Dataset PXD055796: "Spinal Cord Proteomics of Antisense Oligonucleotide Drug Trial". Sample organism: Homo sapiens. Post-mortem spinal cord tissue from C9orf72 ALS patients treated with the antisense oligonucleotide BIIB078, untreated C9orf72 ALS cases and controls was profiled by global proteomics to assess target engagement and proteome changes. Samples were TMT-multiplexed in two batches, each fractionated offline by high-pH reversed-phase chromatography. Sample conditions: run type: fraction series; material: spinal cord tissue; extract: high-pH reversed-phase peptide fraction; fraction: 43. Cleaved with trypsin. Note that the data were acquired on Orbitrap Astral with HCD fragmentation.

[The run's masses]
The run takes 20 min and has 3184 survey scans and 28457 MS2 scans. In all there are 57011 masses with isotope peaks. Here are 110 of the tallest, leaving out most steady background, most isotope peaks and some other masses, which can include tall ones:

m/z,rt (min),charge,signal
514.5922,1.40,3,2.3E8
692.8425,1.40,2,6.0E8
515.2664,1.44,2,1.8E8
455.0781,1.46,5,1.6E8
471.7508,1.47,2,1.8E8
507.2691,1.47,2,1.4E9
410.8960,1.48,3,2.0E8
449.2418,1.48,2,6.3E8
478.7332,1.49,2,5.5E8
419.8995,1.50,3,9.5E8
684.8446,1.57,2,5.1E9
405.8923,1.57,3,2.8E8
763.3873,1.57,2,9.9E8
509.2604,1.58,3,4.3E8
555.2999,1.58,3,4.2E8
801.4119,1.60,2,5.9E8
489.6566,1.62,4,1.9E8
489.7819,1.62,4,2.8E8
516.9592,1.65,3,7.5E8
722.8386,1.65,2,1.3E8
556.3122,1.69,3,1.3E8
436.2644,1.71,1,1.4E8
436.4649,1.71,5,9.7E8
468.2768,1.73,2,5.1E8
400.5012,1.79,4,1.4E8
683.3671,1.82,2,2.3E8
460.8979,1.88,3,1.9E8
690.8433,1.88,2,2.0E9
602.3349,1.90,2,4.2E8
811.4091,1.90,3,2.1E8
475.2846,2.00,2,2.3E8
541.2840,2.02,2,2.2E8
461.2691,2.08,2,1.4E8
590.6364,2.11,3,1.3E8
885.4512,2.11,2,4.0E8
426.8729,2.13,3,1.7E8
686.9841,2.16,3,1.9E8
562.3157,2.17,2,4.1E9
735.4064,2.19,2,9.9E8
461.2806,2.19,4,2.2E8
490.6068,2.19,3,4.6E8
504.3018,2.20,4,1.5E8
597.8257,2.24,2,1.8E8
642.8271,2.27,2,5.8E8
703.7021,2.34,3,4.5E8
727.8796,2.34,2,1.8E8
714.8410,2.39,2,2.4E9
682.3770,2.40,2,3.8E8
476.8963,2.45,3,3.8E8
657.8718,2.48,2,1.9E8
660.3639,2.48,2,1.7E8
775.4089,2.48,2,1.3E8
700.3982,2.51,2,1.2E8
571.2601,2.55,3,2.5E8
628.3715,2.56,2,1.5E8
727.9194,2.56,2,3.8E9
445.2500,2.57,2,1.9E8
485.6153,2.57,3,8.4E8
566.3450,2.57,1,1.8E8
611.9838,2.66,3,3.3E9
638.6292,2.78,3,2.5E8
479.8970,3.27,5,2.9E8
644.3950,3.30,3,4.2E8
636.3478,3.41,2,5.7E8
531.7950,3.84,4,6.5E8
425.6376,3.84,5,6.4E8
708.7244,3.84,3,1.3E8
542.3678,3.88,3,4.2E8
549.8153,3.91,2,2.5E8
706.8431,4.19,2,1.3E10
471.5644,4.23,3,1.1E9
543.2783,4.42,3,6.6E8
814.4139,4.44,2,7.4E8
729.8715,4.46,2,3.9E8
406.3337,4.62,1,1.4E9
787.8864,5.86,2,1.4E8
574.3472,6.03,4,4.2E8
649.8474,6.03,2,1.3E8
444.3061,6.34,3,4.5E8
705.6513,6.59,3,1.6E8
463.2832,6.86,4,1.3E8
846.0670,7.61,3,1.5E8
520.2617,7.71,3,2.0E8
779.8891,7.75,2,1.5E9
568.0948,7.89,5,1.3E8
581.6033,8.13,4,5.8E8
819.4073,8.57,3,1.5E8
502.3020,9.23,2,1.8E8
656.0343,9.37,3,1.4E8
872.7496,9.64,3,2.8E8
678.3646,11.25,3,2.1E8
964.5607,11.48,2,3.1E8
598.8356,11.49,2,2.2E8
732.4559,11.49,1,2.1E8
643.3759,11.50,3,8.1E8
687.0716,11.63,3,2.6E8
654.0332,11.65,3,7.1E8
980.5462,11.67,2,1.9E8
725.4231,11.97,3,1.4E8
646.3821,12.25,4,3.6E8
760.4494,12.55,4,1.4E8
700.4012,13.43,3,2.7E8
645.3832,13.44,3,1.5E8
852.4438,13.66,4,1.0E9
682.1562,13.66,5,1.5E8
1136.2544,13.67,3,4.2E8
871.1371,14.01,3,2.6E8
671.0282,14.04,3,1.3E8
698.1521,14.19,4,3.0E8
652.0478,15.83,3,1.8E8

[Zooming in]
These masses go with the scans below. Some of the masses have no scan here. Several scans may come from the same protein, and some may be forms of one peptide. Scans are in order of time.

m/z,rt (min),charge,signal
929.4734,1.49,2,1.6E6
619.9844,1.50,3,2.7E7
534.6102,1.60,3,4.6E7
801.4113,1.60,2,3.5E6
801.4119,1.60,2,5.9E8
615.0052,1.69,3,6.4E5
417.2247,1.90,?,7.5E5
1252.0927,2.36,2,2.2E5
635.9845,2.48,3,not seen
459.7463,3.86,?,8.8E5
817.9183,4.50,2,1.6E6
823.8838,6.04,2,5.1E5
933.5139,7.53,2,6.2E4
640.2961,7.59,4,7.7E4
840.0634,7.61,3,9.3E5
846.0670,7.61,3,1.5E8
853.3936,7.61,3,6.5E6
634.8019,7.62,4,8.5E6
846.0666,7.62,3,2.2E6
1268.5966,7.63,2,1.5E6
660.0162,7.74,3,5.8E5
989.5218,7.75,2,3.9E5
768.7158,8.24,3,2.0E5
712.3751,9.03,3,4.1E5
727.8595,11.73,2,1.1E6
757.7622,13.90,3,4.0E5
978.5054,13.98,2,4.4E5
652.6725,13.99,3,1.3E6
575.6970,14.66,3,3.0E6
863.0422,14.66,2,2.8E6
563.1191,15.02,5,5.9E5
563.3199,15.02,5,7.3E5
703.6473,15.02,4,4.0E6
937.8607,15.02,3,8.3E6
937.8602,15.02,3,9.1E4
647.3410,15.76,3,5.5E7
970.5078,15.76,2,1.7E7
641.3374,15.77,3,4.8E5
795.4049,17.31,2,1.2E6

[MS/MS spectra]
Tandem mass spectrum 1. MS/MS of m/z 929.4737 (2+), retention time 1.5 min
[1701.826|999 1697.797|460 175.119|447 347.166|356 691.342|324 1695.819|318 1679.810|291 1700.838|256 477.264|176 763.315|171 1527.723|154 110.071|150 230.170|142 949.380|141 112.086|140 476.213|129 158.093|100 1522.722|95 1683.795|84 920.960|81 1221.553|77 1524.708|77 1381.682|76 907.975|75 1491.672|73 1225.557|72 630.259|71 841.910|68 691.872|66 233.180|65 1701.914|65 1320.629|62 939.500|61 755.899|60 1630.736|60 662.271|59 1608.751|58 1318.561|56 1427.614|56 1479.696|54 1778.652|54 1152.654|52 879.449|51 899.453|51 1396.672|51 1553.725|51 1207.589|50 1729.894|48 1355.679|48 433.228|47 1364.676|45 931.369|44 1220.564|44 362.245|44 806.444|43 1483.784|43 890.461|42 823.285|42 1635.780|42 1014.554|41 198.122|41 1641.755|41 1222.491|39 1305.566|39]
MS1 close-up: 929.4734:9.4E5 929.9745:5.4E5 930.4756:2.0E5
Candidate sequences:
1) (+304.21)-GDK(+304.21)GETGEQ(+0.98)GDR	0.98
Protein: Collagen alpha-1(I) chain (COL1A1, P02452)
Peaks accounted for:
m/z 175.119: y1
m/z 347.166: y3
m/z 476.213: y4
m/z 662.271: y6
m/z 763.315: y7
m/z 949.380: y9
m/z 1381.682: y10
m/z 691.342: y10++
m/z 477.264: b2
m/z 691.872: b8++
m/z 158.093: y1-NH3
m/z 931.369: y9-H2O
m/z 1364.676: y10-NH3
m/z 1479.696: y11-NH3
m/z 920.960: prec-NH3++
m/z 112.086: immonium R-NH3

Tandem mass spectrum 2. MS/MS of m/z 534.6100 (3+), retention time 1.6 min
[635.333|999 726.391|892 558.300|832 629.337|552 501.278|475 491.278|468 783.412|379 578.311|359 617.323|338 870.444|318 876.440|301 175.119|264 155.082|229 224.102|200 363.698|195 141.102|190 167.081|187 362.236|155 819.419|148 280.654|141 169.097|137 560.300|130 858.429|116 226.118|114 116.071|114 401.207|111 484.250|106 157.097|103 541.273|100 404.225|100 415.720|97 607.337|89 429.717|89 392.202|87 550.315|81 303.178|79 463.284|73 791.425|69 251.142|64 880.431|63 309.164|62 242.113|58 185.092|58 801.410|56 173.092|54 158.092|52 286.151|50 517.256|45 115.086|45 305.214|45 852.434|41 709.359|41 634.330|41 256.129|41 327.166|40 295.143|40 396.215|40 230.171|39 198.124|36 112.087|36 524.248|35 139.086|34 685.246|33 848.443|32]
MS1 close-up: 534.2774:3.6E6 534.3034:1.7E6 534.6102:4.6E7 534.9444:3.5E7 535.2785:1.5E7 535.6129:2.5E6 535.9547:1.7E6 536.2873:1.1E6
Candidate sequences:
1) (+304.21)-GESGPSGPAGPTGAR	0.99
Protein: Collagen alpha-1(I) chain (COL1A1, P02452)
Peaks accounted for:
m/z 175.119: y1
m/z 303.178: y3
m/z 404.225: y4
m/z 501.278: y5
m/z 251.142: y5++
m/z 558.300: y6
m/z 629.337: y7
m/z 726.391: y8
m/z 363.698: y8++
m/z 783.412: y9
m/z 870.444: y10
m/z 484.250: y11++
m/z 362.236: b1
m/z 491.278: b2
m/z 578.311: b3
m/z 635.333: b4
m/z 819.419: b6
m/z 876.440: b7
m/z 158.092: y1-NH3
m/z 286.151: y3-NH3
m/z 541.273: y6-NH3
m/z 709.359: y8-NH3
m/z 852.434: y10-H2O
m/z 560.300: b3-H2O
m/z 617.323: b4-H2O
m/z 801.410: b6-H2O
m/z 858.429: b7-H2O
m/z 463.284: a2
m/z 550.315: a3
m/z 607.337: a4
m/z 791.425: a6
m/z 848.443: a7
m/z 141.102: internal PA-CO
m/z 155.082: internal GP
m/z 157.097: internal PS-CO
m/z 167.081: internal PS-H2O
m/z 169.097: internal PA
m/z 185.092: internal PS
m/z 224.102: internal SGP-H2O
m/z 226.118: internal GPA
m/z 242.113: internal SGP
m/z 256.129: internal GPT
m/z 327.166: internal AGPT
m/z 112.087: immonium R-NH3
m/z 305.214: tag ion

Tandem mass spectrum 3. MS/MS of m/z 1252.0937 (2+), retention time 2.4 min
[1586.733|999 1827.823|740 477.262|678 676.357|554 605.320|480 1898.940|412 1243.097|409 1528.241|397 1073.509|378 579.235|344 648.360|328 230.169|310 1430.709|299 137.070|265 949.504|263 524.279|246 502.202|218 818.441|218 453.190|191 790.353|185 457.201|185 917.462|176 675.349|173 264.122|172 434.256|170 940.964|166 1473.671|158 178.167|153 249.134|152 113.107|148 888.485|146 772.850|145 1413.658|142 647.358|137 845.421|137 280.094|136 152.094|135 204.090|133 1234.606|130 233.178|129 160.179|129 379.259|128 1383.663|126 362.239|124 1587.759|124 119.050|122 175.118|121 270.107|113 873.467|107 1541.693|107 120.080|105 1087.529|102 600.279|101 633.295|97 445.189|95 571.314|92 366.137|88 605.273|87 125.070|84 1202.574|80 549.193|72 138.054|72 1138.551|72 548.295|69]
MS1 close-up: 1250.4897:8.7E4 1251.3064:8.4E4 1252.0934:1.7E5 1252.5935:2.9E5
Candidate sequences:
1) (+304.21)-GDAGAP(+15.99)GAP(+15.99)GSQGAP(+15.99)GLQGMP(+15.99)GER	0.70
Protein: Collagen alpha-1(I) chain (COL1A1, P02452), if the peptide is right
Peaks accounted for:
m/z 175.118: y1
m/z 605.273: y5
m/z 790.353: y7
m/z 1073.509: y10
m/z 1473.671: y15
m/z 1586.733: y16
m/z 1827.823: y19
m/z 362.239: b1
m/z 477.262: b2
m/z 548.295: b3
m/z 605.320: b4
m/z 676.357: b5
m/z 917.462: b8
m/z 1087.529: b10
m/z 1430.709: b14
m/z 1898.940: b19
m/z 457.201: y4-NH3
m/z 1413.658: b14-NH3
m/z 648.360: a5
m/z 1243.097: prec-H2O++
m/z 600.279: internal P(+15.99)GLQGM

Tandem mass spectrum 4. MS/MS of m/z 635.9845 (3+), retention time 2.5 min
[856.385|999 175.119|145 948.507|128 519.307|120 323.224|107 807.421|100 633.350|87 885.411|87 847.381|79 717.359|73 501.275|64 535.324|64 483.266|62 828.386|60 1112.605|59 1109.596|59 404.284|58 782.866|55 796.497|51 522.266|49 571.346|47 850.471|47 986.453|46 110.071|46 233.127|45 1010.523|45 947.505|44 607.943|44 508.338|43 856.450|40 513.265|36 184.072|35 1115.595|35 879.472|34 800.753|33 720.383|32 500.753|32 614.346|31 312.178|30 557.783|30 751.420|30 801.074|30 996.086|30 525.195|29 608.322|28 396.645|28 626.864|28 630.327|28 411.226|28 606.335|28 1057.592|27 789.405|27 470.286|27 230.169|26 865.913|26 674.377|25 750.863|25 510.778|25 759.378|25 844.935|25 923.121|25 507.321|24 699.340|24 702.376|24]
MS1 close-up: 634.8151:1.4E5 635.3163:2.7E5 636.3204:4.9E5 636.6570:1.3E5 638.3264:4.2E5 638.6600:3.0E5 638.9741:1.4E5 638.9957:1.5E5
Candidate sequences:
1) (+304.21)-VDNSSLTGE(-18.01)SEPQTR	0.60
2) (+304.21)-VDNSSLTGES(-18.01)EPQTR	0.20
Protein: Sodium/potassium-transporting ATPase subunit alpha-3 (ATP1A3, P13637) (or a close relative), if the peptide is right
Peaks accounted for under the best match:
m/z 175.119: y1
m/z 501.275: y4
m/z 630.327: y5
m/z 717.359: y6
m/z 828.386: y7
m/z 885.411: y8
m/z 986.453: y9
m/z 404.284: b1
m/z 519.307: b2
m/z 633.350: b3
m/z 720.383: b4
m/z 807.421: b5
m/z 483.266: y4-H2O
m/z 699.340: y6-H2O
m/z 702.376: b4-H2O
m/z 789.405: b5-H2O

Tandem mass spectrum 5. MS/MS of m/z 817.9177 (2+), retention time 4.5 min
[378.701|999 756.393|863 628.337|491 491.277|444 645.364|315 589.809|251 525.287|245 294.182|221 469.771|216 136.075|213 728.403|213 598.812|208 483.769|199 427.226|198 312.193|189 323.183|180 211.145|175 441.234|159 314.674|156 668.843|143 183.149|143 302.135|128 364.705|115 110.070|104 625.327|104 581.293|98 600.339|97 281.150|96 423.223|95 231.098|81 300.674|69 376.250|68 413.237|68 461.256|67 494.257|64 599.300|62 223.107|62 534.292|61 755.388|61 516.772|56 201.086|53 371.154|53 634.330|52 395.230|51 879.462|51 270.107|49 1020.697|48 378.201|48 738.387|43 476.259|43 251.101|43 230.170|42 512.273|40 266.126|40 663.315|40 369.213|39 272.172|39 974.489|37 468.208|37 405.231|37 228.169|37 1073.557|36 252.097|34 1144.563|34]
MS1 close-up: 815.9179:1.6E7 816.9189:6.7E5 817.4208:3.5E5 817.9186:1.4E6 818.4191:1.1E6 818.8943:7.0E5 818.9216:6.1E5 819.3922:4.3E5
Candidate sequences:
1) (+304.21)-ADHQPLTEASYV	0.99
Protein: Small ribosomal subunit protein uS2 (RPSA, P08865) (or a close relative)
Peaks accounted for:
m/z 281.150: y2
m/z 1144.563: y10
m/z 376.250: b1
m/z 491.277: b2
m/z 628.337: b3
m/z 756.393: b4
m/z 483.769: b6++
m/z 534.292: b7++
m/z 598.812: b8++
m/z 634.330: b9++
m/z 738.387: b4-H2O
m/z 525.287: b7-H2O++
m/z 589.809: b8-H2O++
m/z 625.327: b9-H2O++
m/z 668.843: b10-H2O++
m/z 600.339: a3
m/z 728.403: a4
m/z 183.149: internal PL-CO
m/z 201.086: internal EA
m/z 211.145: internal PL
m/z 223.107: internal SY-CO
m/z 231.098: internal TE
m/z 251.101: internal SY
m/z 266.126: internal HQ
m/z 294.182: internal PLT-H2O
m/z 302.135: internal TEA
m/z 312.193: internal PLT
m/z 441.234: internal PLTE
m/z 476.259: internal HQPL
m/z 512.273: internal PLTEA
m/z 599.300: internal PLTEAS
m/z 110.070: immonium H
m/z 136.075: immonium Y

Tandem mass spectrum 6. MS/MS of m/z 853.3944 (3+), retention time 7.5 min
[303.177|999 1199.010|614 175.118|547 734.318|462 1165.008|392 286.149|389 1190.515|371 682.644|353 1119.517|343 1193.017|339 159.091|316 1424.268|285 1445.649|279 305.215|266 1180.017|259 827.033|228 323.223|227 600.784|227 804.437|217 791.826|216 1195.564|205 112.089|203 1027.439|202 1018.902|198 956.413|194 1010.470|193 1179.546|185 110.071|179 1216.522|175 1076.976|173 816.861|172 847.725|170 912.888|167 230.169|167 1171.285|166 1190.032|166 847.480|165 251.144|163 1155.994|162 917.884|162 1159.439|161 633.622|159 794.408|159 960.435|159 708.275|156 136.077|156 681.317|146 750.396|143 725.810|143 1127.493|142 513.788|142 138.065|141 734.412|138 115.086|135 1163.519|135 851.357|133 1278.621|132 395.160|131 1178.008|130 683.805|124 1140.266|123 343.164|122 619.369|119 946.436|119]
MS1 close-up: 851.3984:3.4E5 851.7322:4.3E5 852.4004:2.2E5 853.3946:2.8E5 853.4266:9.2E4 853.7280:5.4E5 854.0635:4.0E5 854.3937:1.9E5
Candidate sequences:
1) (+304.21)-TVNDLEDSYGQQWTYEQR, carrying a sodium ion in place of a proton (+21.982 Da) at an undetermined site	0.90
Protein: Sodium/potassium-transporting ATPase subunit alpha-3 (ATP1A3, P13637)
Peaks accounted for:
m/z 175.118: y1
m/z 303.177: y2
m/z 1010.470: y7
m/z 1195.564: y9
m/z 1445.649: y11
m/z 791.826: y12++
m/z 912.888: y14++
m/z 1027.439: y16++
m/z 1076.976: y17++
m/z 619.369: b3
m/z 734.412: b4
m/z 847.480: b5
m/z 286.149: y2-NH3
m/z 1018.902: y16-NH3++
m/z 847.725: prec-NH3+++
m/z 343.164: internal NDL
m/z 136.077: immonium Y
m/z 159.091: immonium W
m/z 305.215: tag ion

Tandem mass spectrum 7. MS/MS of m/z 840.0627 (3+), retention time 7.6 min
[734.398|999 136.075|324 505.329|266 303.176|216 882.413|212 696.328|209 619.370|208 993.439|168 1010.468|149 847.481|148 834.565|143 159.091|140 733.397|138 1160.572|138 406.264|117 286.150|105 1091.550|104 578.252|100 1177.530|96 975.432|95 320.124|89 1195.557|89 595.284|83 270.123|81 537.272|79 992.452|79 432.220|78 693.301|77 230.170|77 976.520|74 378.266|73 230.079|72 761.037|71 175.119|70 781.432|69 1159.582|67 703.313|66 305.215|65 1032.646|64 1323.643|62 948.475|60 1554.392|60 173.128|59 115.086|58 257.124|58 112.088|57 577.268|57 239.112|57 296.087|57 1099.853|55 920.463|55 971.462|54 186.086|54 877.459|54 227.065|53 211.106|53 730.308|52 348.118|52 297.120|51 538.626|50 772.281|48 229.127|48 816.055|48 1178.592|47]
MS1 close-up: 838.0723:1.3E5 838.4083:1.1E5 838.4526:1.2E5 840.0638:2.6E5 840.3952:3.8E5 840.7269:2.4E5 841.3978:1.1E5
Against scan 6, the neutral mass is about 40.00 Da lighter. Recurring here: that scan's b3, b4, b5, y1, y2, y7 and y9.
Candidate sequences:
1) (+304.21)-TVNDLEDS(-18.01)YGQQWTYEQR	0.65
2) (+304.21)-TVNDLED(-18.01)SYGQQWTYEQR	0.15
Protein: Sodium/potassium-transporting ATPase subunit alpha-3 (ATP1A3, P13637), if the peptide is right
Peaks accounted for under the best match:
m/z 175.119: y1
m/z 303.176: y2
m/z 432.220: y3
m/z 595.284: y4
m/z 696.328: y5
m/z 882.413: y6
m/z 1010.468: y7
m/z 1195.557: y9
m/z 406.264: b1
m/z 505.329: b2
m/z 619.370: b3
m/z 734.398: b4
m/z 847.481: b5
m/z 976.520: b6
m/z 1091.550: b7
m/z 1160.572: b8
m/z 1323.643: b9
m/z 286.150: y2-NH3
m/z 577.268: y4-H2O
m/z 578.252: y4-NH3
m/z 992.452: y7-H2O
m/z 993.439: y7-NH3
m/z 1177.530: y9-H2O
m/z 378.266: a1
m/z 186.086: internal GQ
m/z 229.127: internal QQ-CO
m/z 257.124: internal QQ
m/z 348.118: internal DS(-18.01)Y
m/z 112.088: immonium R-NH3
m/z 136.075: immonium Y
m/z 159.091: immonium W
m/z 305.215: tag ion

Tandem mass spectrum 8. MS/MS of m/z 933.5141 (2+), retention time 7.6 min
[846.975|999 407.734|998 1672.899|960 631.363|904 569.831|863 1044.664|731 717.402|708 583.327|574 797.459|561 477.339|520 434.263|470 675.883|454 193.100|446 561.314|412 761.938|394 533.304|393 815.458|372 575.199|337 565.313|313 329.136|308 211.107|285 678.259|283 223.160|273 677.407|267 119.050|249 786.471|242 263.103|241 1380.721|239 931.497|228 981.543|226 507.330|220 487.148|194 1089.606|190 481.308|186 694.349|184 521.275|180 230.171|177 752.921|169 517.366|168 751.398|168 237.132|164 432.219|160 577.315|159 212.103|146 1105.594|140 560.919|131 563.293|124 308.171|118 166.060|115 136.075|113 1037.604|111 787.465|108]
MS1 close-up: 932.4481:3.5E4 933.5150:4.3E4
Candidate sequences: unidentified

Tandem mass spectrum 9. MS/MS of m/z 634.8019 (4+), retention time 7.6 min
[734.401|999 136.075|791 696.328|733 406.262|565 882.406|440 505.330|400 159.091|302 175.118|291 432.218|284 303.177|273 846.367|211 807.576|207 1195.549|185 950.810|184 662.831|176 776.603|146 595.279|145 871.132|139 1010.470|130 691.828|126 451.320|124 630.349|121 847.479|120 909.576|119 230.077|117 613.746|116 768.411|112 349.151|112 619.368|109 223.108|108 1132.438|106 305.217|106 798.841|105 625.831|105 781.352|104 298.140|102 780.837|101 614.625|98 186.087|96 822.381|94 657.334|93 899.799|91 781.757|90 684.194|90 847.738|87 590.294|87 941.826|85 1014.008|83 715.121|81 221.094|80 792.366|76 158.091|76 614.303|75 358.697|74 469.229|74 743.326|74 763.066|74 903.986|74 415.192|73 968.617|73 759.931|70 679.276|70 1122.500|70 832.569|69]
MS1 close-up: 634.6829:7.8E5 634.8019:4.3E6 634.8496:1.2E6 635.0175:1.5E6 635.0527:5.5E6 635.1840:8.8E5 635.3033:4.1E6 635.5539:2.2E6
Relative to scan 6, this peptide measures about 21.98 Da lighter. The peaks in common include that scan's b3, b4, b5, y1, y2, y7 and y9. Shifted by that mass, divided by the ion's charge: that scan's y12++ to 780.837.
Candidate sequences:
1) (+304.21)-TVNDLEDSYGQQWTYEQR	0.99
Protein: Sodium/potassium-transporting ATPase subunit alpha-3 (ATP1A3, P13637)
Peaks accounted for:
m/z 175.118: y1
m/z 303.177: y2
m/z 432.218: y3
m/z 595.279: y4
m/z 298.140: y4++
m/z 696.328: y5
m/z 882.406: y6
m/z 1010.470: y7
m/z 1195.549: y9
m/z 780.837: y12++
m/z 406.262: b1
m/z 505.330: b2
m/z 619.368: b3
m/z 734.401: b4
m/z 847.479: b5
m/z 158.091: y1-NH3
m/z 415.192: y3-NH3
m/z 186.087: internal GQ
m/z 230.077: internal ND
m/z 349.151: internal YGQ
m/z 136.075: immonium Y
m/z 159.091: immonium W

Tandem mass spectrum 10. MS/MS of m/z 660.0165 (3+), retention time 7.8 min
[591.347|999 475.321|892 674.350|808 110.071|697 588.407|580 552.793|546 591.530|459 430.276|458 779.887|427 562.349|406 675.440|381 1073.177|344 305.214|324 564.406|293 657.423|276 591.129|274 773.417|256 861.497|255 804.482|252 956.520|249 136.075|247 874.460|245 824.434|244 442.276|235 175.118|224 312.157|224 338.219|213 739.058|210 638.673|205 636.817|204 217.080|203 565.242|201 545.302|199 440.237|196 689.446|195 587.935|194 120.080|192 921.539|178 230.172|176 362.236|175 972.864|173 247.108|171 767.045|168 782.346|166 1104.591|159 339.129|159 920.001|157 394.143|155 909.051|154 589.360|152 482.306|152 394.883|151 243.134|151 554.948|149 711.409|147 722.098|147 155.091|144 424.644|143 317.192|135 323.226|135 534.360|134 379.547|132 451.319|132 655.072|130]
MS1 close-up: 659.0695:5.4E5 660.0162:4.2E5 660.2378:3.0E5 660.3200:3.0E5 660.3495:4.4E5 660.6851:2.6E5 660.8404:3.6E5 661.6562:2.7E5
Candidate sequences:
1) (+304.21)-GIISEGNETVEDIAAR	0.99
Protein: Sodium/potassium-transporting ATPase subunit alpha-3 (ATP1A3, P13637) (or a close relative)
Peaks accounted for:
m/z 175.118: y1
m/z 317.192: y3
m/z 430.276: y4
m/z 545.302: y5
m/z 674.350: y6
m/z 773.417: y7
m/z 874.460: y8
m/z 362.236: b1
m/z 475.321: b2
m/z 588.407: b3
m/z 675.440: b4
m/z 804.482: b5
m/z 861.497: b6
m/z 1104.591: b8
m/z 657.423: b4-H2O
m/z 305.214: tag ion

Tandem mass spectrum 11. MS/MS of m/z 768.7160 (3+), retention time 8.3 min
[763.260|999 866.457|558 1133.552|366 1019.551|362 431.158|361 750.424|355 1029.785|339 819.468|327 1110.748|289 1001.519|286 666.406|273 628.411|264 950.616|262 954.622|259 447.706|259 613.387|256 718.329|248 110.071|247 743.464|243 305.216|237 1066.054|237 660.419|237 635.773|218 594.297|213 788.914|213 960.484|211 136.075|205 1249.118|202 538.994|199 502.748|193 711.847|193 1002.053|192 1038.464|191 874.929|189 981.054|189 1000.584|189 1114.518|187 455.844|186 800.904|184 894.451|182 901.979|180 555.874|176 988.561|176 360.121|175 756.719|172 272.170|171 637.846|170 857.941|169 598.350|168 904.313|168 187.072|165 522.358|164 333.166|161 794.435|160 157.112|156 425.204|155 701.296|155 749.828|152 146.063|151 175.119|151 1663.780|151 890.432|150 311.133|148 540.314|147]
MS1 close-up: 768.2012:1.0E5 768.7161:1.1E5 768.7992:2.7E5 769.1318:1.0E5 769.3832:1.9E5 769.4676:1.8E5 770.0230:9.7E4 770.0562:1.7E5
Candidate sequences:
1) (+42.01)-MEGAAAPVAGDRPDLGLGAPGSPR	0.90
Protein: NUAK family SNF1-like kinase 1 (NUAK1, O60285)
Peaks accounted for:
m/z 175.119: y1
m/z 272.170: y2
m/z 866.457: y18++
m/z 901.979: y19++
m/z 1001.519: y22++
m/z 1066.054: y23++
m/z 360.121: b3
m/z 431.158: b4
m/z 1663.780: b17
m/z 637.846: y13-H2O++
m/z 857.941: y18-NH3++
m/z 146.063: a1

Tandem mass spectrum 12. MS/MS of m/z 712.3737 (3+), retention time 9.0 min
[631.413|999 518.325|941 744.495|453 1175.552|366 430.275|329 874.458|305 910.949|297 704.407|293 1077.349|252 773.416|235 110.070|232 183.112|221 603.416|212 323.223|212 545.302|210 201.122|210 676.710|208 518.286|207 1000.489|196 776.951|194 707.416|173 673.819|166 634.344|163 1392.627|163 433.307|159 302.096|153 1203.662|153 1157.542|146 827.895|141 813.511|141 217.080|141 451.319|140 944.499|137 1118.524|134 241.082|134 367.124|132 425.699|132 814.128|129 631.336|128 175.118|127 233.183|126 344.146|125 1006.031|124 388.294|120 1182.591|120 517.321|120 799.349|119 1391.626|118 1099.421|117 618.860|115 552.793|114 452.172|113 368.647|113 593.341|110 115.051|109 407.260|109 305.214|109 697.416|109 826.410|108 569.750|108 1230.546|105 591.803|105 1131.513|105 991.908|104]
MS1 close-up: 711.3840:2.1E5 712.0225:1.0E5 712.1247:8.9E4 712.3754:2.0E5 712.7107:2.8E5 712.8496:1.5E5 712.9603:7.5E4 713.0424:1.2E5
Relative to scan 10, the neutral mass is about 157.07 Da heavier. Recurring here: scan 10's y1, y4, y5, y7 and y8.
Candidate sequences:
1) (+304.21)-GVGIISEGN(+0.98)ETVEDIAAR	0.95
Protein: Sodium/potassium-transporting ATPase subunit alpha-3 (ATP1A3, P13637) (or a close relative)
Peaks accounted for:
m/z 175.118: y1
m/z 430.275: y4
m/z 545.302: y5
m/z 773.416: y7
m/z 874.458: y8
m/z 1118.524: y10
m/z 1175.552: y11
m/z 1391.626: y13
m/z 518.325: b3
m/z 631.413: b4
m/z 744.495: b5
m/z 1157.542: y11-H2O
m/z 813.511: b6-H2O
m/z 433.307: a2
m/z 603.416: a4
m/z 302.096: internal EGN(+0.98)
m/z 344.146: internal VED
m/z 305.214: tag ion
m/z 1392.627: y13 13C

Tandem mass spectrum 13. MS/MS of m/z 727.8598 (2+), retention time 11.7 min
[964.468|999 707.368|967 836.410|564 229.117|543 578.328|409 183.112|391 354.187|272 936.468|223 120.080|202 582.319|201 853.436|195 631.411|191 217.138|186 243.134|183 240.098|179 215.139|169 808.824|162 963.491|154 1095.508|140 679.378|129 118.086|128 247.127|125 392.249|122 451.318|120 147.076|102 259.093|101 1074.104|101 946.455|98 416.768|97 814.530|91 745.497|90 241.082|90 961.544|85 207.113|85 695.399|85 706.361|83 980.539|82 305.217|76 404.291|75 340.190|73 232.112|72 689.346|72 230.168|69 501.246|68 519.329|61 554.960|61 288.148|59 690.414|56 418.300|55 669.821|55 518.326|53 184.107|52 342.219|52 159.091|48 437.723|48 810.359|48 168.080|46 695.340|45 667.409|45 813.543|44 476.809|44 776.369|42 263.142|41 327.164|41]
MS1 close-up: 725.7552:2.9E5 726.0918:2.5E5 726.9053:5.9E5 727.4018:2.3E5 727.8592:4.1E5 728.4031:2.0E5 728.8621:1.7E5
Candidate sequences:
1) (+304.21)-SWEEQMIEV	0.99
Protein: Transcription factor A, mitochondrial (TFAM, Q00059)
Peaks accounted for:
m/z 118.086: y1
m/z 247.127: y2
m/z 392.249: b1
m/z 578.328: b2
m/z 707.368: b3
m/z 836.410: b4
m/z 964.468: b5
m/z 1095.508: b6
m/z 229.117: y2-H2O
m/z 946.455: b5-H2O
m/z 679.378: a3
m/z 936.468: a5
m/z 215.139: internal IE-CO
m/z 241.082: internal EE-H2O
m/z 243.134: internal IE
m/z 259.093: internal EE
m/z 159.091: immonium W
m/z 305.217: tag ion

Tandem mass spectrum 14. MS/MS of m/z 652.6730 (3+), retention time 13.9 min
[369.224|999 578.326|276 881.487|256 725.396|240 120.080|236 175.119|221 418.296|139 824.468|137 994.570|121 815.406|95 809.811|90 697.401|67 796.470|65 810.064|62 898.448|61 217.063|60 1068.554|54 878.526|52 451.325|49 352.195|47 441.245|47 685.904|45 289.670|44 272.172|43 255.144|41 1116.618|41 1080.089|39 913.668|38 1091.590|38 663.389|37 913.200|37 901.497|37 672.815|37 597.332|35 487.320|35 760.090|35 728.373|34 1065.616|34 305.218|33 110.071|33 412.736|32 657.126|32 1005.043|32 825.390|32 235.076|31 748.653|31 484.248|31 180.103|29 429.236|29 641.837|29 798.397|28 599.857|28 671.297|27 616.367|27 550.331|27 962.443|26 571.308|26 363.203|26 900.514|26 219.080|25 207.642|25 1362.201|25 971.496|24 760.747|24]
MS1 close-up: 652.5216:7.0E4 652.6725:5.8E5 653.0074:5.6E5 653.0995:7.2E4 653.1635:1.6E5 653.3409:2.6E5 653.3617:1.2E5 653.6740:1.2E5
Candidate sequences:
1) (+304.21)-LC(+57.02)FVGLM(+15.99)SMIDPPR	0.99
Protein: Sodium/potassium-transporting ATPase subunit alpha-3 (ATP1A3, P13637) (or a close relative)
Peaks accounted for:
m/z 175.119: y1
m/z 272.172: y2
m/z 369.224: y3
m/z 484.248: y4
m/z 597.332: y5
m/z 728.373: y6
m/z 815.406: y7
m/z 962.443: y8
m/z 418.296: b1
m/z 578.326: b2
m/z 725.396: b3
m/z 824.468: b4
m/z 881.487: b5
m/z 994.570: b6
m/z 255.144: y2-NH3
m/z 352.195: y3-NH3
m/z 898.448: y8-CH4SO
m/z 1068.554: y10-CH4SO
m/z 550.331: a2
m/z 697.401: a3
m/z 796.470: a4
m/z 217.063: internal M(+15.99)S-H2O
m/z 219.080: internal SM
m/z 235.076: internal M(+15.99)S
m/z 120.080: immonium F

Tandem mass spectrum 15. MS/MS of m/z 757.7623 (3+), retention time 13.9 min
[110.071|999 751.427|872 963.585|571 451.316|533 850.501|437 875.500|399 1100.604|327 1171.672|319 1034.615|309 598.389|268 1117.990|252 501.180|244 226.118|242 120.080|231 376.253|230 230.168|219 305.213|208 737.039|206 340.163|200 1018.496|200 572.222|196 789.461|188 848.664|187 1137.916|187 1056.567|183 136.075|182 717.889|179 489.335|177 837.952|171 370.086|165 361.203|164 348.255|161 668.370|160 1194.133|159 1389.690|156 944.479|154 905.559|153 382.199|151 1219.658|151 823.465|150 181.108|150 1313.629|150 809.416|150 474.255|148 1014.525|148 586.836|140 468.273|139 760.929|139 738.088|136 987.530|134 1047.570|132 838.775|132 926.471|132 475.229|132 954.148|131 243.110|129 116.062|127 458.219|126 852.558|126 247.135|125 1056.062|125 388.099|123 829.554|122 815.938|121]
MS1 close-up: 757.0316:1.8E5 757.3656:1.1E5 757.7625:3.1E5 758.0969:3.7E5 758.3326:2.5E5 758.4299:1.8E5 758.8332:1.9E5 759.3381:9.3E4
Candidate sequences:
1) (+304.21)-ALFDVLAHPQNYFK(+304.21)	0.99
Protein: Signal peptide, CUB and EGF-like domain-containing protein 1 (SCUBE1, Q8IWY4) (or a close relative)
Peaks accounted for:
m/z 451.316: y1
m/z 598.389: y2
m/z 875.500: y4
m/z 1100.604: y6
m/z 760.929: y10++
m/z 376.253: b1
m/z 489.335: b2
m/z 751.427: b4
m/z 850.501: b5
m/z 963.585: b6
m/z 1034.615: b7
m/z 1171.672: b8
m/z 348.255: a1
m/z 226.118: internal PQ
m/z 243.110: internal QN
m/z 340.163: internal PQN
m/z 110.071: immonium H
m/z 120.080: immonium F
m/z 136.075: immonium Y
m/z 305.213: tag ion

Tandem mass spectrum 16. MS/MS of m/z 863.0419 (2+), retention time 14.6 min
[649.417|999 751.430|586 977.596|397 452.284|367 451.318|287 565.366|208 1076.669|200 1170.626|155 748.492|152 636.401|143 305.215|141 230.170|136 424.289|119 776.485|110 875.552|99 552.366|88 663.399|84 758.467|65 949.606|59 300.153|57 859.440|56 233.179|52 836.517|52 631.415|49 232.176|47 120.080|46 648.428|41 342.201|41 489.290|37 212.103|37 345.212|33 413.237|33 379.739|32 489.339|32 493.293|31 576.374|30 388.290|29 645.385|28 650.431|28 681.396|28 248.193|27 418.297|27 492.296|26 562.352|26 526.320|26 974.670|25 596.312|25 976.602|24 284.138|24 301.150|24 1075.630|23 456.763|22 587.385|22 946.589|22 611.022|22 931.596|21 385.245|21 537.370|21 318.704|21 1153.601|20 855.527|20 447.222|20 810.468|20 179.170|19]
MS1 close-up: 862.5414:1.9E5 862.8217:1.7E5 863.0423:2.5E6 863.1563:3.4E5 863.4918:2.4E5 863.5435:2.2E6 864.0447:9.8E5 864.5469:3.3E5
Candidate sequences:
1) (+304.21)-FLADLLVPTK(+304.21)	0.99
Protein: Glutathione S-transferase LANCL1 (LANCL1, O43813)
Peaks accounted for:
m/z 451.318: y1
m/z 552.366: y2
m/z 649.417: y3
m/z 748.492: y4
m/z 974.670: y6
m/z 452.284: b1
m/z 565.366: b2
m/z 636.401: b3
m/z 751.430: b4
m/z 977.596: b6
m/z 1076.669: b7
m/z 631.415: y3-H2O
m/z 424.289: a1
m/z 537.370: a2
m/z 949.606: a6
m/z 300.153: internal LAD
m/z 342.201: internal DLL
m/z 413.237: internal LADL
m/z 120.080: immonium F
m/z 305.215: tag ion

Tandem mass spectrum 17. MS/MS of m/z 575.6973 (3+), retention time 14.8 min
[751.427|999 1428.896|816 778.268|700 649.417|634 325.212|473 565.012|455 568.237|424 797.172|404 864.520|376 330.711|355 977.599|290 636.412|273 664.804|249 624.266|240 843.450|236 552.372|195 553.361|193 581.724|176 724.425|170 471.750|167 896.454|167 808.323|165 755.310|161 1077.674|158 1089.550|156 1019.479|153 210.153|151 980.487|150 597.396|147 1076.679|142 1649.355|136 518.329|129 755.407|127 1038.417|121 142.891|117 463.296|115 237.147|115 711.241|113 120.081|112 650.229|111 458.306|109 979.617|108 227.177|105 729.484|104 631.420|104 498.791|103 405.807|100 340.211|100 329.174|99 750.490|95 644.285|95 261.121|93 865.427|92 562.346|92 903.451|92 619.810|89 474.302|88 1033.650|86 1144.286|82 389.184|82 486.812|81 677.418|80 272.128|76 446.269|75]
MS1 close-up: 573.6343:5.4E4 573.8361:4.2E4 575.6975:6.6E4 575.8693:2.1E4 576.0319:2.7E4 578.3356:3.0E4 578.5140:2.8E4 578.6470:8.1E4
The same neutral mass as scan 16, in a different charge state and at about the same time. Shared peaks include scan 16's b3, b4, b6, b7, y2 and y3.
Candidate sequences:
1) (+304.21)-FLADLLVPTK(+304.21)	0.98
Protein: Glutathione S-transferase LANCL1 (LANCL1, O43813)
Peaks accounted for:
m/z 552.372: y2
m/z 649.417: y3
m/z 325.212: y3++
m/z 636.412: b3
m/z 751.427: b4
m/z 864.520: b5
m/z 977.599: b6
m/z 1076.679: b7
m/z 631.420: y3-H2O
m/z 120.081: immonium F
m/z 1077.674: b7 13C

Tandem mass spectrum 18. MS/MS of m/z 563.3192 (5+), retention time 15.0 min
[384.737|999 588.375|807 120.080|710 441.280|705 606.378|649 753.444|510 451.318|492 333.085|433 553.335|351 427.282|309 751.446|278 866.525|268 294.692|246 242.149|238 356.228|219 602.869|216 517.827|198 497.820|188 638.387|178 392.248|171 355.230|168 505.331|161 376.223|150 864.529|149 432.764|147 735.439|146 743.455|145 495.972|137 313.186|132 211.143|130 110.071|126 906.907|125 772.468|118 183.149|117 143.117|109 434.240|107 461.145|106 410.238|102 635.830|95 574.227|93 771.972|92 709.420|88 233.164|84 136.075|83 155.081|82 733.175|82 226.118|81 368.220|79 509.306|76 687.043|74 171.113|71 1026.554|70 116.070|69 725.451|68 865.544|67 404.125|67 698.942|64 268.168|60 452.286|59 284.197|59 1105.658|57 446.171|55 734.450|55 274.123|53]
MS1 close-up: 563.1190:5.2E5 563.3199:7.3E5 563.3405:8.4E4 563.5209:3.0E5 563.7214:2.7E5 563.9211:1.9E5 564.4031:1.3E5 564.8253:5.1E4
Candidate sequences:
1) (+304.21)-SITFLC(+57.02)GDAGPLAVAAVLYHK(+304.21) isolated at M+1	0.99
Protein: Glutathione S-transferase LANCL1 (LANCL1, O43813)
Peaks accounted for:
m/z 451.318: y1
m/z 588.375: y2
m/z 294.692: y2++
m/z 751.446: y3
m/z 376.223: y3++
m/z 864.529: y4
m/z 432.764: y4++
m/z 1105.658: y7
m/z 553.335: y7++
m/z 602.869: y8++
m/z 638.387: y9++
m/z 743.455: y11++
m/z 495.972: y11+++
m/z 771.972: y12++
m/z 687.043: y17+++
m/z 392.248: b1
m/z 505.331: b2
m/z 606.378: b3
m/z 753.444: b4
m/z 866.525: b5
m/z 1026.554: b6
m/z 509.306: y6-NH3++
m/z 735.439: b4-H2O
m/z 725.451: a4
m/z 143.117: internal AV-CO
m/z 155.081: internal GP
m/z 171.113: internal AV
m/z 183.149: internal PL-CO
m/z 211.143: internal PL
m/z 226.118: internal AGP
m/z 242.149: internal AVA
m/z 274.123: internal LC(+57.02)
m/z 284.197: internal LAV
m/z 313.186: internal AVAA
m/z 333.085: internal C(+57.02)GD
m/z 355.230: internal LAVA
m/z 446.171: internal LC(+57.02)GD
m/z 452.286: internal PLAVA
m/z 110.071: immonium H
m/z 120.080: immonium F
m/z 136.075: immonium Y
m/z 772.468: y12++ 13C

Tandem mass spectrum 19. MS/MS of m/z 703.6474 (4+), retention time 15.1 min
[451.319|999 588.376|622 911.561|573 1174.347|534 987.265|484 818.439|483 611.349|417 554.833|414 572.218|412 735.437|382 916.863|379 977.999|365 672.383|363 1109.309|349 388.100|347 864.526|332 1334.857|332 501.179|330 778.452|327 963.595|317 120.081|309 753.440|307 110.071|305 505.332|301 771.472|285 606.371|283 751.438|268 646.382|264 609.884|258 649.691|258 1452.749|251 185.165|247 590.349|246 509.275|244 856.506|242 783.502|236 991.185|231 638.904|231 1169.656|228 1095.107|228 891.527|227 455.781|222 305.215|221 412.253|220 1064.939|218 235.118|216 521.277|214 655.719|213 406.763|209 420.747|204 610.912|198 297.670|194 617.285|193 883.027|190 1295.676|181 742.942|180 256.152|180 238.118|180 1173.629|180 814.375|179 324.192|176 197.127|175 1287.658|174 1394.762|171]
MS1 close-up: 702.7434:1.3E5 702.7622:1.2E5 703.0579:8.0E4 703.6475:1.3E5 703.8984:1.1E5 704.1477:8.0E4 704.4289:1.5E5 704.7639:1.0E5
Candidate sequences:
1) (+304.21)-SITFLC(+57.02)GDAGPLAVAAVLYHK(+304.21)	0.90
Protein: Glutathione S-transferase LANCL1 (LANCL1, O43813)
Peaks accounted for:
m/z 451.319: y1
m/z 588.376: y2
m/z 751.438: y3
m/z 864.526: y4
m/z 963.595: y5
m/z 505.332: b2
m/z 606.371: b3
m/z 753.440: b4
m/z 1095.107: y18-NH3++
m/z 735.437: b4-H2O
m/z 110.071: immonium H
m/z 120.081: immonium F
m/z 305.215: tag ion

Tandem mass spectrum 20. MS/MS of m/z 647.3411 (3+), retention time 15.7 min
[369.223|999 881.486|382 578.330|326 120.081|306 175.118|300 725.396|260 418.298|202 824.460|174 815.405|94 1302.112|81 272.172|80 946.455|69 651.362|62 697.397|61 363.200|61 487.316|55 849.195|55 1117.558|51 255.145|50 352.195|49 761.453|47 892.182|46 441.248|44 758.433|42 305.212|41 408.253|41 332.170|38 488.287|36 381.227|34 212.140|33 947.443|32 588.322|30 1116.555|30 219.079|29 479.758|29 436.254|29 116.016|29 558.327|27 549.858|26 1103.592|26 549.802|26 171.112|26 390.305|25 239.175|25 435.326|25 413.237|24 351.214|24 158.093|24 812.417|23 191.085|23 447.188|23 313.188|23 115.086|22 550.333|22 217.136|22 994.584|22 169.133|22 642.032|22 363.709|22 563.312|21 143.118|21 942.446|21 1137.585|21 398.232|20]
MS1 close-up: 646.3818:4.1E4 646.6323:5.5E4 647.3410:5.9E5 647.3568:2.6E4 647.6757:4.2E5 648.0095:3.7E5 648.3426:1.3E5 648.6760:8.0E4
Relative to scan 14, this peptide measures about 16.00 Da lighter. Shared peaks include scan 14's b3, b4, b5, b6, y1, y2, y3 and y7. Shifted by that mass: scan 14's y8 to 946.455.
Candidate sequences:
1) (+304.21)-LC(+57.02)FVGLMSMIDPPR	0.99
Protein: Sodium/potassium-transporting ATPase subunit alpha-3 (ATP1A3, P13637) (or a close relative)
Peaks accounted for:
m/z 175.118: y1
m/z 272.172: y2
m/z 369.223: y3
m/z 815.405: y7
m/z 946.455: y8
m/z 1116.555: y10
m/z 418.298: b1
m/z 578.330: b2
m/z 725.396: b3
m/z 824.460: b4
m/z 881.486: b5
m/z 994.584: b6
m/z 158.093: y1-NH3
m/z 255.145: y2-NH3
m/z 351.214: y3-H2O
m/z 352.195: y3-NH3
m/z 390.305: a1
m/z 550.333: a2
m/z 697.397: a3
m/z 143.118: internal GL-CO
m/z 171.112: internal GL
m/z 191.085: internal MS-CO
m/z 219.079: internal MS
m/z 447.188: internal SMID
m/z 120.081: immonium F
m/z 305.212: tag ion

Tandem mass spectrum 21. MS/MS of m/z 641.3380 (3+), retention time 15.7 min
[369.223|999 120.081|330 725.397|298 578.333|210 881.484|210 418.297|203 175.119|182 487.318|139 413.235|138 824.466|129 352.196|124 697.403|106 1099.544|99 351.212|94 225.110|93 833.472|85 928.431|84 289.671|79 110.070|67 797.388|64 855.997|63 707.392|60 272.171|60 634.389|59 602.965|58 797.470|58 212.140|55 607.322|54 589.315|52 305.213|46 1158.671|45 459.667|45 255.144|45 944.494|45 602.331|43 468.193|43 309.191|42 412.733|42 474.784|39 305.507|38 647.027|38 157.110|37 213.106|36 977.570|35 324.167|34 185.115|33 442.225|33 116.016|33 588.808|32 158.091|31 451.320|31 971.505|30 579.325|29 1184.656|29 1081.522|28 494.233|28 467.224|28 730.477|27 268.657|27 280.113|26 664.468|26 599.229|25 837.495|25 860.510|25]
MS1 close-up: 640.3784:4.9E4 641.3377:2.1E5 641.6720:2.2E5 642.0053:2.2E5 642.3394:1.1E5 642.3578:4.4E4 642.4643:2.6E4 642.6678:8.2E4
Compared with scan 20, the neutral mass is about 18.01 Da lighter. The peaks in common include that scan's b1, b2, b3, b4, b5, y1, y2 and y3. Moved by the same mass: that scan's y7 to 797.388, y8 to 928.431.
Candidate sequences:
1) (+304.21)-LC(+57.02)FVGLMS(-18.01)MIDPPR	0.55
2) (+304.21)-LC(+57.02)FVGLMSMID(-18.01)PPR	0.30
Protein: Sodium/potassium-transporting ATPase subunit alpha-3 (ATP1A3, P13637) (or a close relative), if the peptide is right
Peaks accounted for under the best match:
m/z 175.119: y1
m/z 272.171: y2
m/z 369.223: y3
m/z 185.115: y3++
m/z 797.388: y7
m/z 928.431: y8
m/z 418.297: b1
m/z 578.333: b2
m/z 725.397: b3
m/z 824.466: b4
m/z 881.484: b5
m/z 158.091: y1-NH3
m/z 255.144: y2-NH3
m/z 351.212: y3-H2O
m/z 352.196: y3-NH3
m/z 467.224: y4-NH3
m/z 579.325: y5-H2O
m/z 1081.522: y10-NH3
m/z 707.392: b3-H2O
m/z 697.403: a3
m/z 120.081: immonium F
m/z 305.213: tag ion

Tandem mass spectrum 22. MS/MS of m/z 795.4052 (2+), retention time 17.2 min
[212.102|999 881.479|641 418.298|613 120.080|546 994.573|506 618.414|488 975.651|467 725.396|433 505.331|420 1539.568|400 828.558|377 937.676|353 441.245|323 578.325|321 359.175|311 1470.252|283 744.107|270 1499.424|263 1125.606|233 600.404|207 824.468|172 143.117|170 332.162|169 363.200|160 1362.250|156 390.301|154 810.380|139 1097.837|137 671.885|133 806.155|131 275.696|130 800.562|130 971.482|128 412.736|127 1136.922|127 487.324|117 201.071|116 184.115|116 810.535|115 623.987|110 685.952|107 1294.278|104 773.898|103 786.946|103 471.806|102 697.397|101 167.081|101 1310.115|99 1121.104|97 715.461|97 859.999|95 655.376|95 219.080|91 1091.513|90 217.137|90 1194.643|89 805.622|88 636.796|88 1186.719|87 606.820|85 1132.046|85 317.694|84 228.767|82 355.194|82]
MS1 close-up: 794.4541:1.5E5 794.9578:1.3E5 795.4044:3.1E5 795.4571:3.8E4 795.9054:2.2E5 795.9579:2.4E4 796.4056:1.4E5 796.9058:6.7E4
Compared with scan 20, this peptide measures about 350.21 Da lighter. Recurring here: that scan's b1, b2, b3, b4, b5 and b6.
Candidate sequences:
1) (+304.21)-LC(+57.02)FVGLMSMID	0.99
Protein: Sodium/potassium-transporting ATPase subunit alpha-3 (ATP1A3, P13637) (or a close relative)
Peaks accounted for:
m/z 418.298: b1
m/z 578.325: b2
m/z 725.396: b3
m/z 824.468: b4
m/z 881.479: b5
m/z 994.573: b6
m/z 1125.606: b7
m/z 1194.643: b8-H2O
m/z 390.301: a1
m/z 697.397: a3
m/z 332.162: internal LMS
m/z 120.080: immonium F

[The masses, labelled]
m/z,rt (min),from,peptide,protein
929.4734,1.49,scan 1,(+304.21)-GDK(+304.21)GETGEQ(+0.98)GDR,COL1A1
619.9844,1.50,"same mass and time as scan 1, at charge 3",(+304.21)-GDK(+304.21)GETGEQ(+0.98)GDR,COL1A1
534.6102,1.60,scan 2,(+304.21)-GESGPSGPAGPTGAR,COL1A1
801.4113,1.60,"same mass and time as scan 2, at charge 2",(+304.21)-GESGPSGPAGPTGAR,COL1A1
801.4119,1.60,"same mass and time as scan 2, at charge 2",(+304.21)-GESGPSGPAGPTGAR,COL1A1
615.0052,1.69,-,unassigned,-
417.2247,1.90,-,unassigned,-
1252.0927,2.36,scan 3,(+304.21)-GDAGAP(+15.99)GAP(+15.99)GSQGAP(+15.99)GLQGMP(+15.99)GER (uncertain),"COL1A1, if the peptide is right"
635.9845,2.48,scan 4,(+304.21)-VDNSSLTGE(-18.01)SEPQTR (uncertain),"ATP1A3 (or a close relative), if the peptide is right"
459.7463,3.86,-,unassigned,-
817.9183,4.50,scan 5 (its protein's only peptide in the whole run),(+304.21)-ADHQPLTEASYV,RPSA (or a close relative) (rests on one peptide)
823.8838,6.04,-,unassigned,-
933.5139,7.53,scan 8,unassigned,-
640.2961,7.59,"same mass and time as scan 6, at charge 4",(+304.21)-TVNDLEDSYGQQWTYEQR + a sodium ion in place of a proton (+21.982 Da) (site open),ATP1A3
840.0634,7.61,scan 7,(+304.21)-TVNDLEDS(-18.01)YGQQWTYEQR (uncertain),"ATP1A3, if the peptide is right"
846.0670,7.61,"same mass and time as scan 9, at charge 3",(+304.21)-TVNDLEDSYGQQWTYEQR,ATP1A3
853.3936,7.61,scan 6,(+304.21)-TVNDLEDSYGQQWTYEQR with a sodium ion in place of a proton (+21.982 Da) (unlocalised),ATP1A3
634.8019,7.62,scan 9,(+304.21)-TVNDLEDSYGQQWTYEQR,ATP1A3
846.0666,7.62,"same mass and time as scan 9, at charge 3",(+304.21)-TVNDLEDSYGQQWTYEQR,ATP1A3
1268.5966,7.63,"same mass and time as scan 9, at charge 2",(+304.21)-TVNDLEDSYGQQWTYEQR,ATP1A3
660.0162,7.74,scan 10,(+304.21)-GIISEGNETVEDIAAR,ATP1A3 (or a close relative)
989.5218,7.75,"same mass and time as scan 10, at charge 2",(+304.21)-GIISEGNETVEDIAAR,ATP1A3 (or a close relative)
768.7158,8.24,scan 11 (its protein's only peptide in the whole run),(+42.01)-MEGAAAPVAGDRPDLGLGAPGSPR,NUAK1 (rests on one peptide)
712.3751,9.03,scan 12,(+304.21)-GVGIISEGN(+0.98)ETVEDIAAR,ATP1A3 (or a close relative)
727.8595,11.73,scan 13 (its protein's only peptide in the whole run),(+304.21)-SWEEQMIEV,TFAM (rests on one peptide)
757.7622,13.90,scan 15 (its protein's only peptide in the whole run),(+304.21)-ALFDVLAHPQNYFK(+304.21),SCUBE1 (or a close relative) (rests on one peptide)
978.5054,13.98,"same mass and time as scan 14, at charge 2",(+304.21)-LC(+57.02)FVGLM(+15.99)SMIDPPR,ATP1A3 (or a close relative)
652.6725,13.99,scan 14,(+304.21)-LC(+57.02)FVGLM(+15.99)SMIDPPR,ATP1A3 (or a close relative)
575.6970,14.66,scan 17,(+304.21)-FLADLLVPTK(+304.21),LANCL1
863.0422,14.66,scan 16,(+304.21)-FLADLLVPTK(+304.21),LANCL1
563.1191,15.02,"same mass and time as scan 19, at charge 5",(+304.21)-SITFLC(+57.02)GDAGPLAVAAVLYHK(+304.21),LANCL1
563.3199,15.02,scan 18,(+304.21)-SITFLC(+57.02)GDAGPLAVAAVLYHK(+304.21) isolated at M+1,LANCL1
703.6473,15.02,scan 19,(+304.21)-SITFLC(+57.02)GDAGPLAVAAVLYHK(+304.21),LANCL1
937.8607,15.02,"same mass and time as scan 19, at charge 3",(+304.21)-SITFLC(+57.02)GDAGPLAVAAVLYHK(+304.21),LANCL1
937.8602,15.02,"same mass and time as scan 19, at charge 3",(+304.21)-SITFLC(+57.02)GDAGPLAVAAVLYHK(+304.21),LANCL1
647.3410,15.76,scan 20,(+304.21)-LC(+57.02)FVGLMSMIDPPR,ATP1A3 (or a close relative)
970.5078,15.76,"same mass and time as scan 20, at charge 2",(+304.21)-LC(+57.02)FVGLMSMIDPPR,ATP1A3 (or a close relative)
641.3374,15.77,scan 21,(+304.21)-LC(+57.02)FVGLMS(-18.01)MIDPPR (uncertain),"ATP1A3 (or a close relative), if the peptide is right"
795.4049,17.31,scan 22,(+304.21)-LC(+57.02)FVGLMSMID,ATP1A3 (or a close relative)

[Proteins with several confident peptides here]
- Scans 1 and 2: 2 peptides of Collagen alpha-1(I) chain (COL1A1, P02452). These scans cover residues 782-796 and 1094-1105 of its 1464 residues. Scan 3 may belong here too.
- Scans 6, 9, 10, 12, 14, 20 and 22: 5 peptides of Sodium/potassium-transporting ATPase subunit alpha-3 (ATP1A3, P13637). These scans cover residues 573-586, 620-637 and 884-901 of its 1013 residues. 4 of the peptides could also come from a close relative. Scans 4, 7 and 21 may belong here too.
- Scans 16, 17, 18 and 19: 2 peptides of Glutathione S-transferase LANCL1 (LANCL1, O43813). These scans cover residues 103-123 and 382-391 of its 399 residues.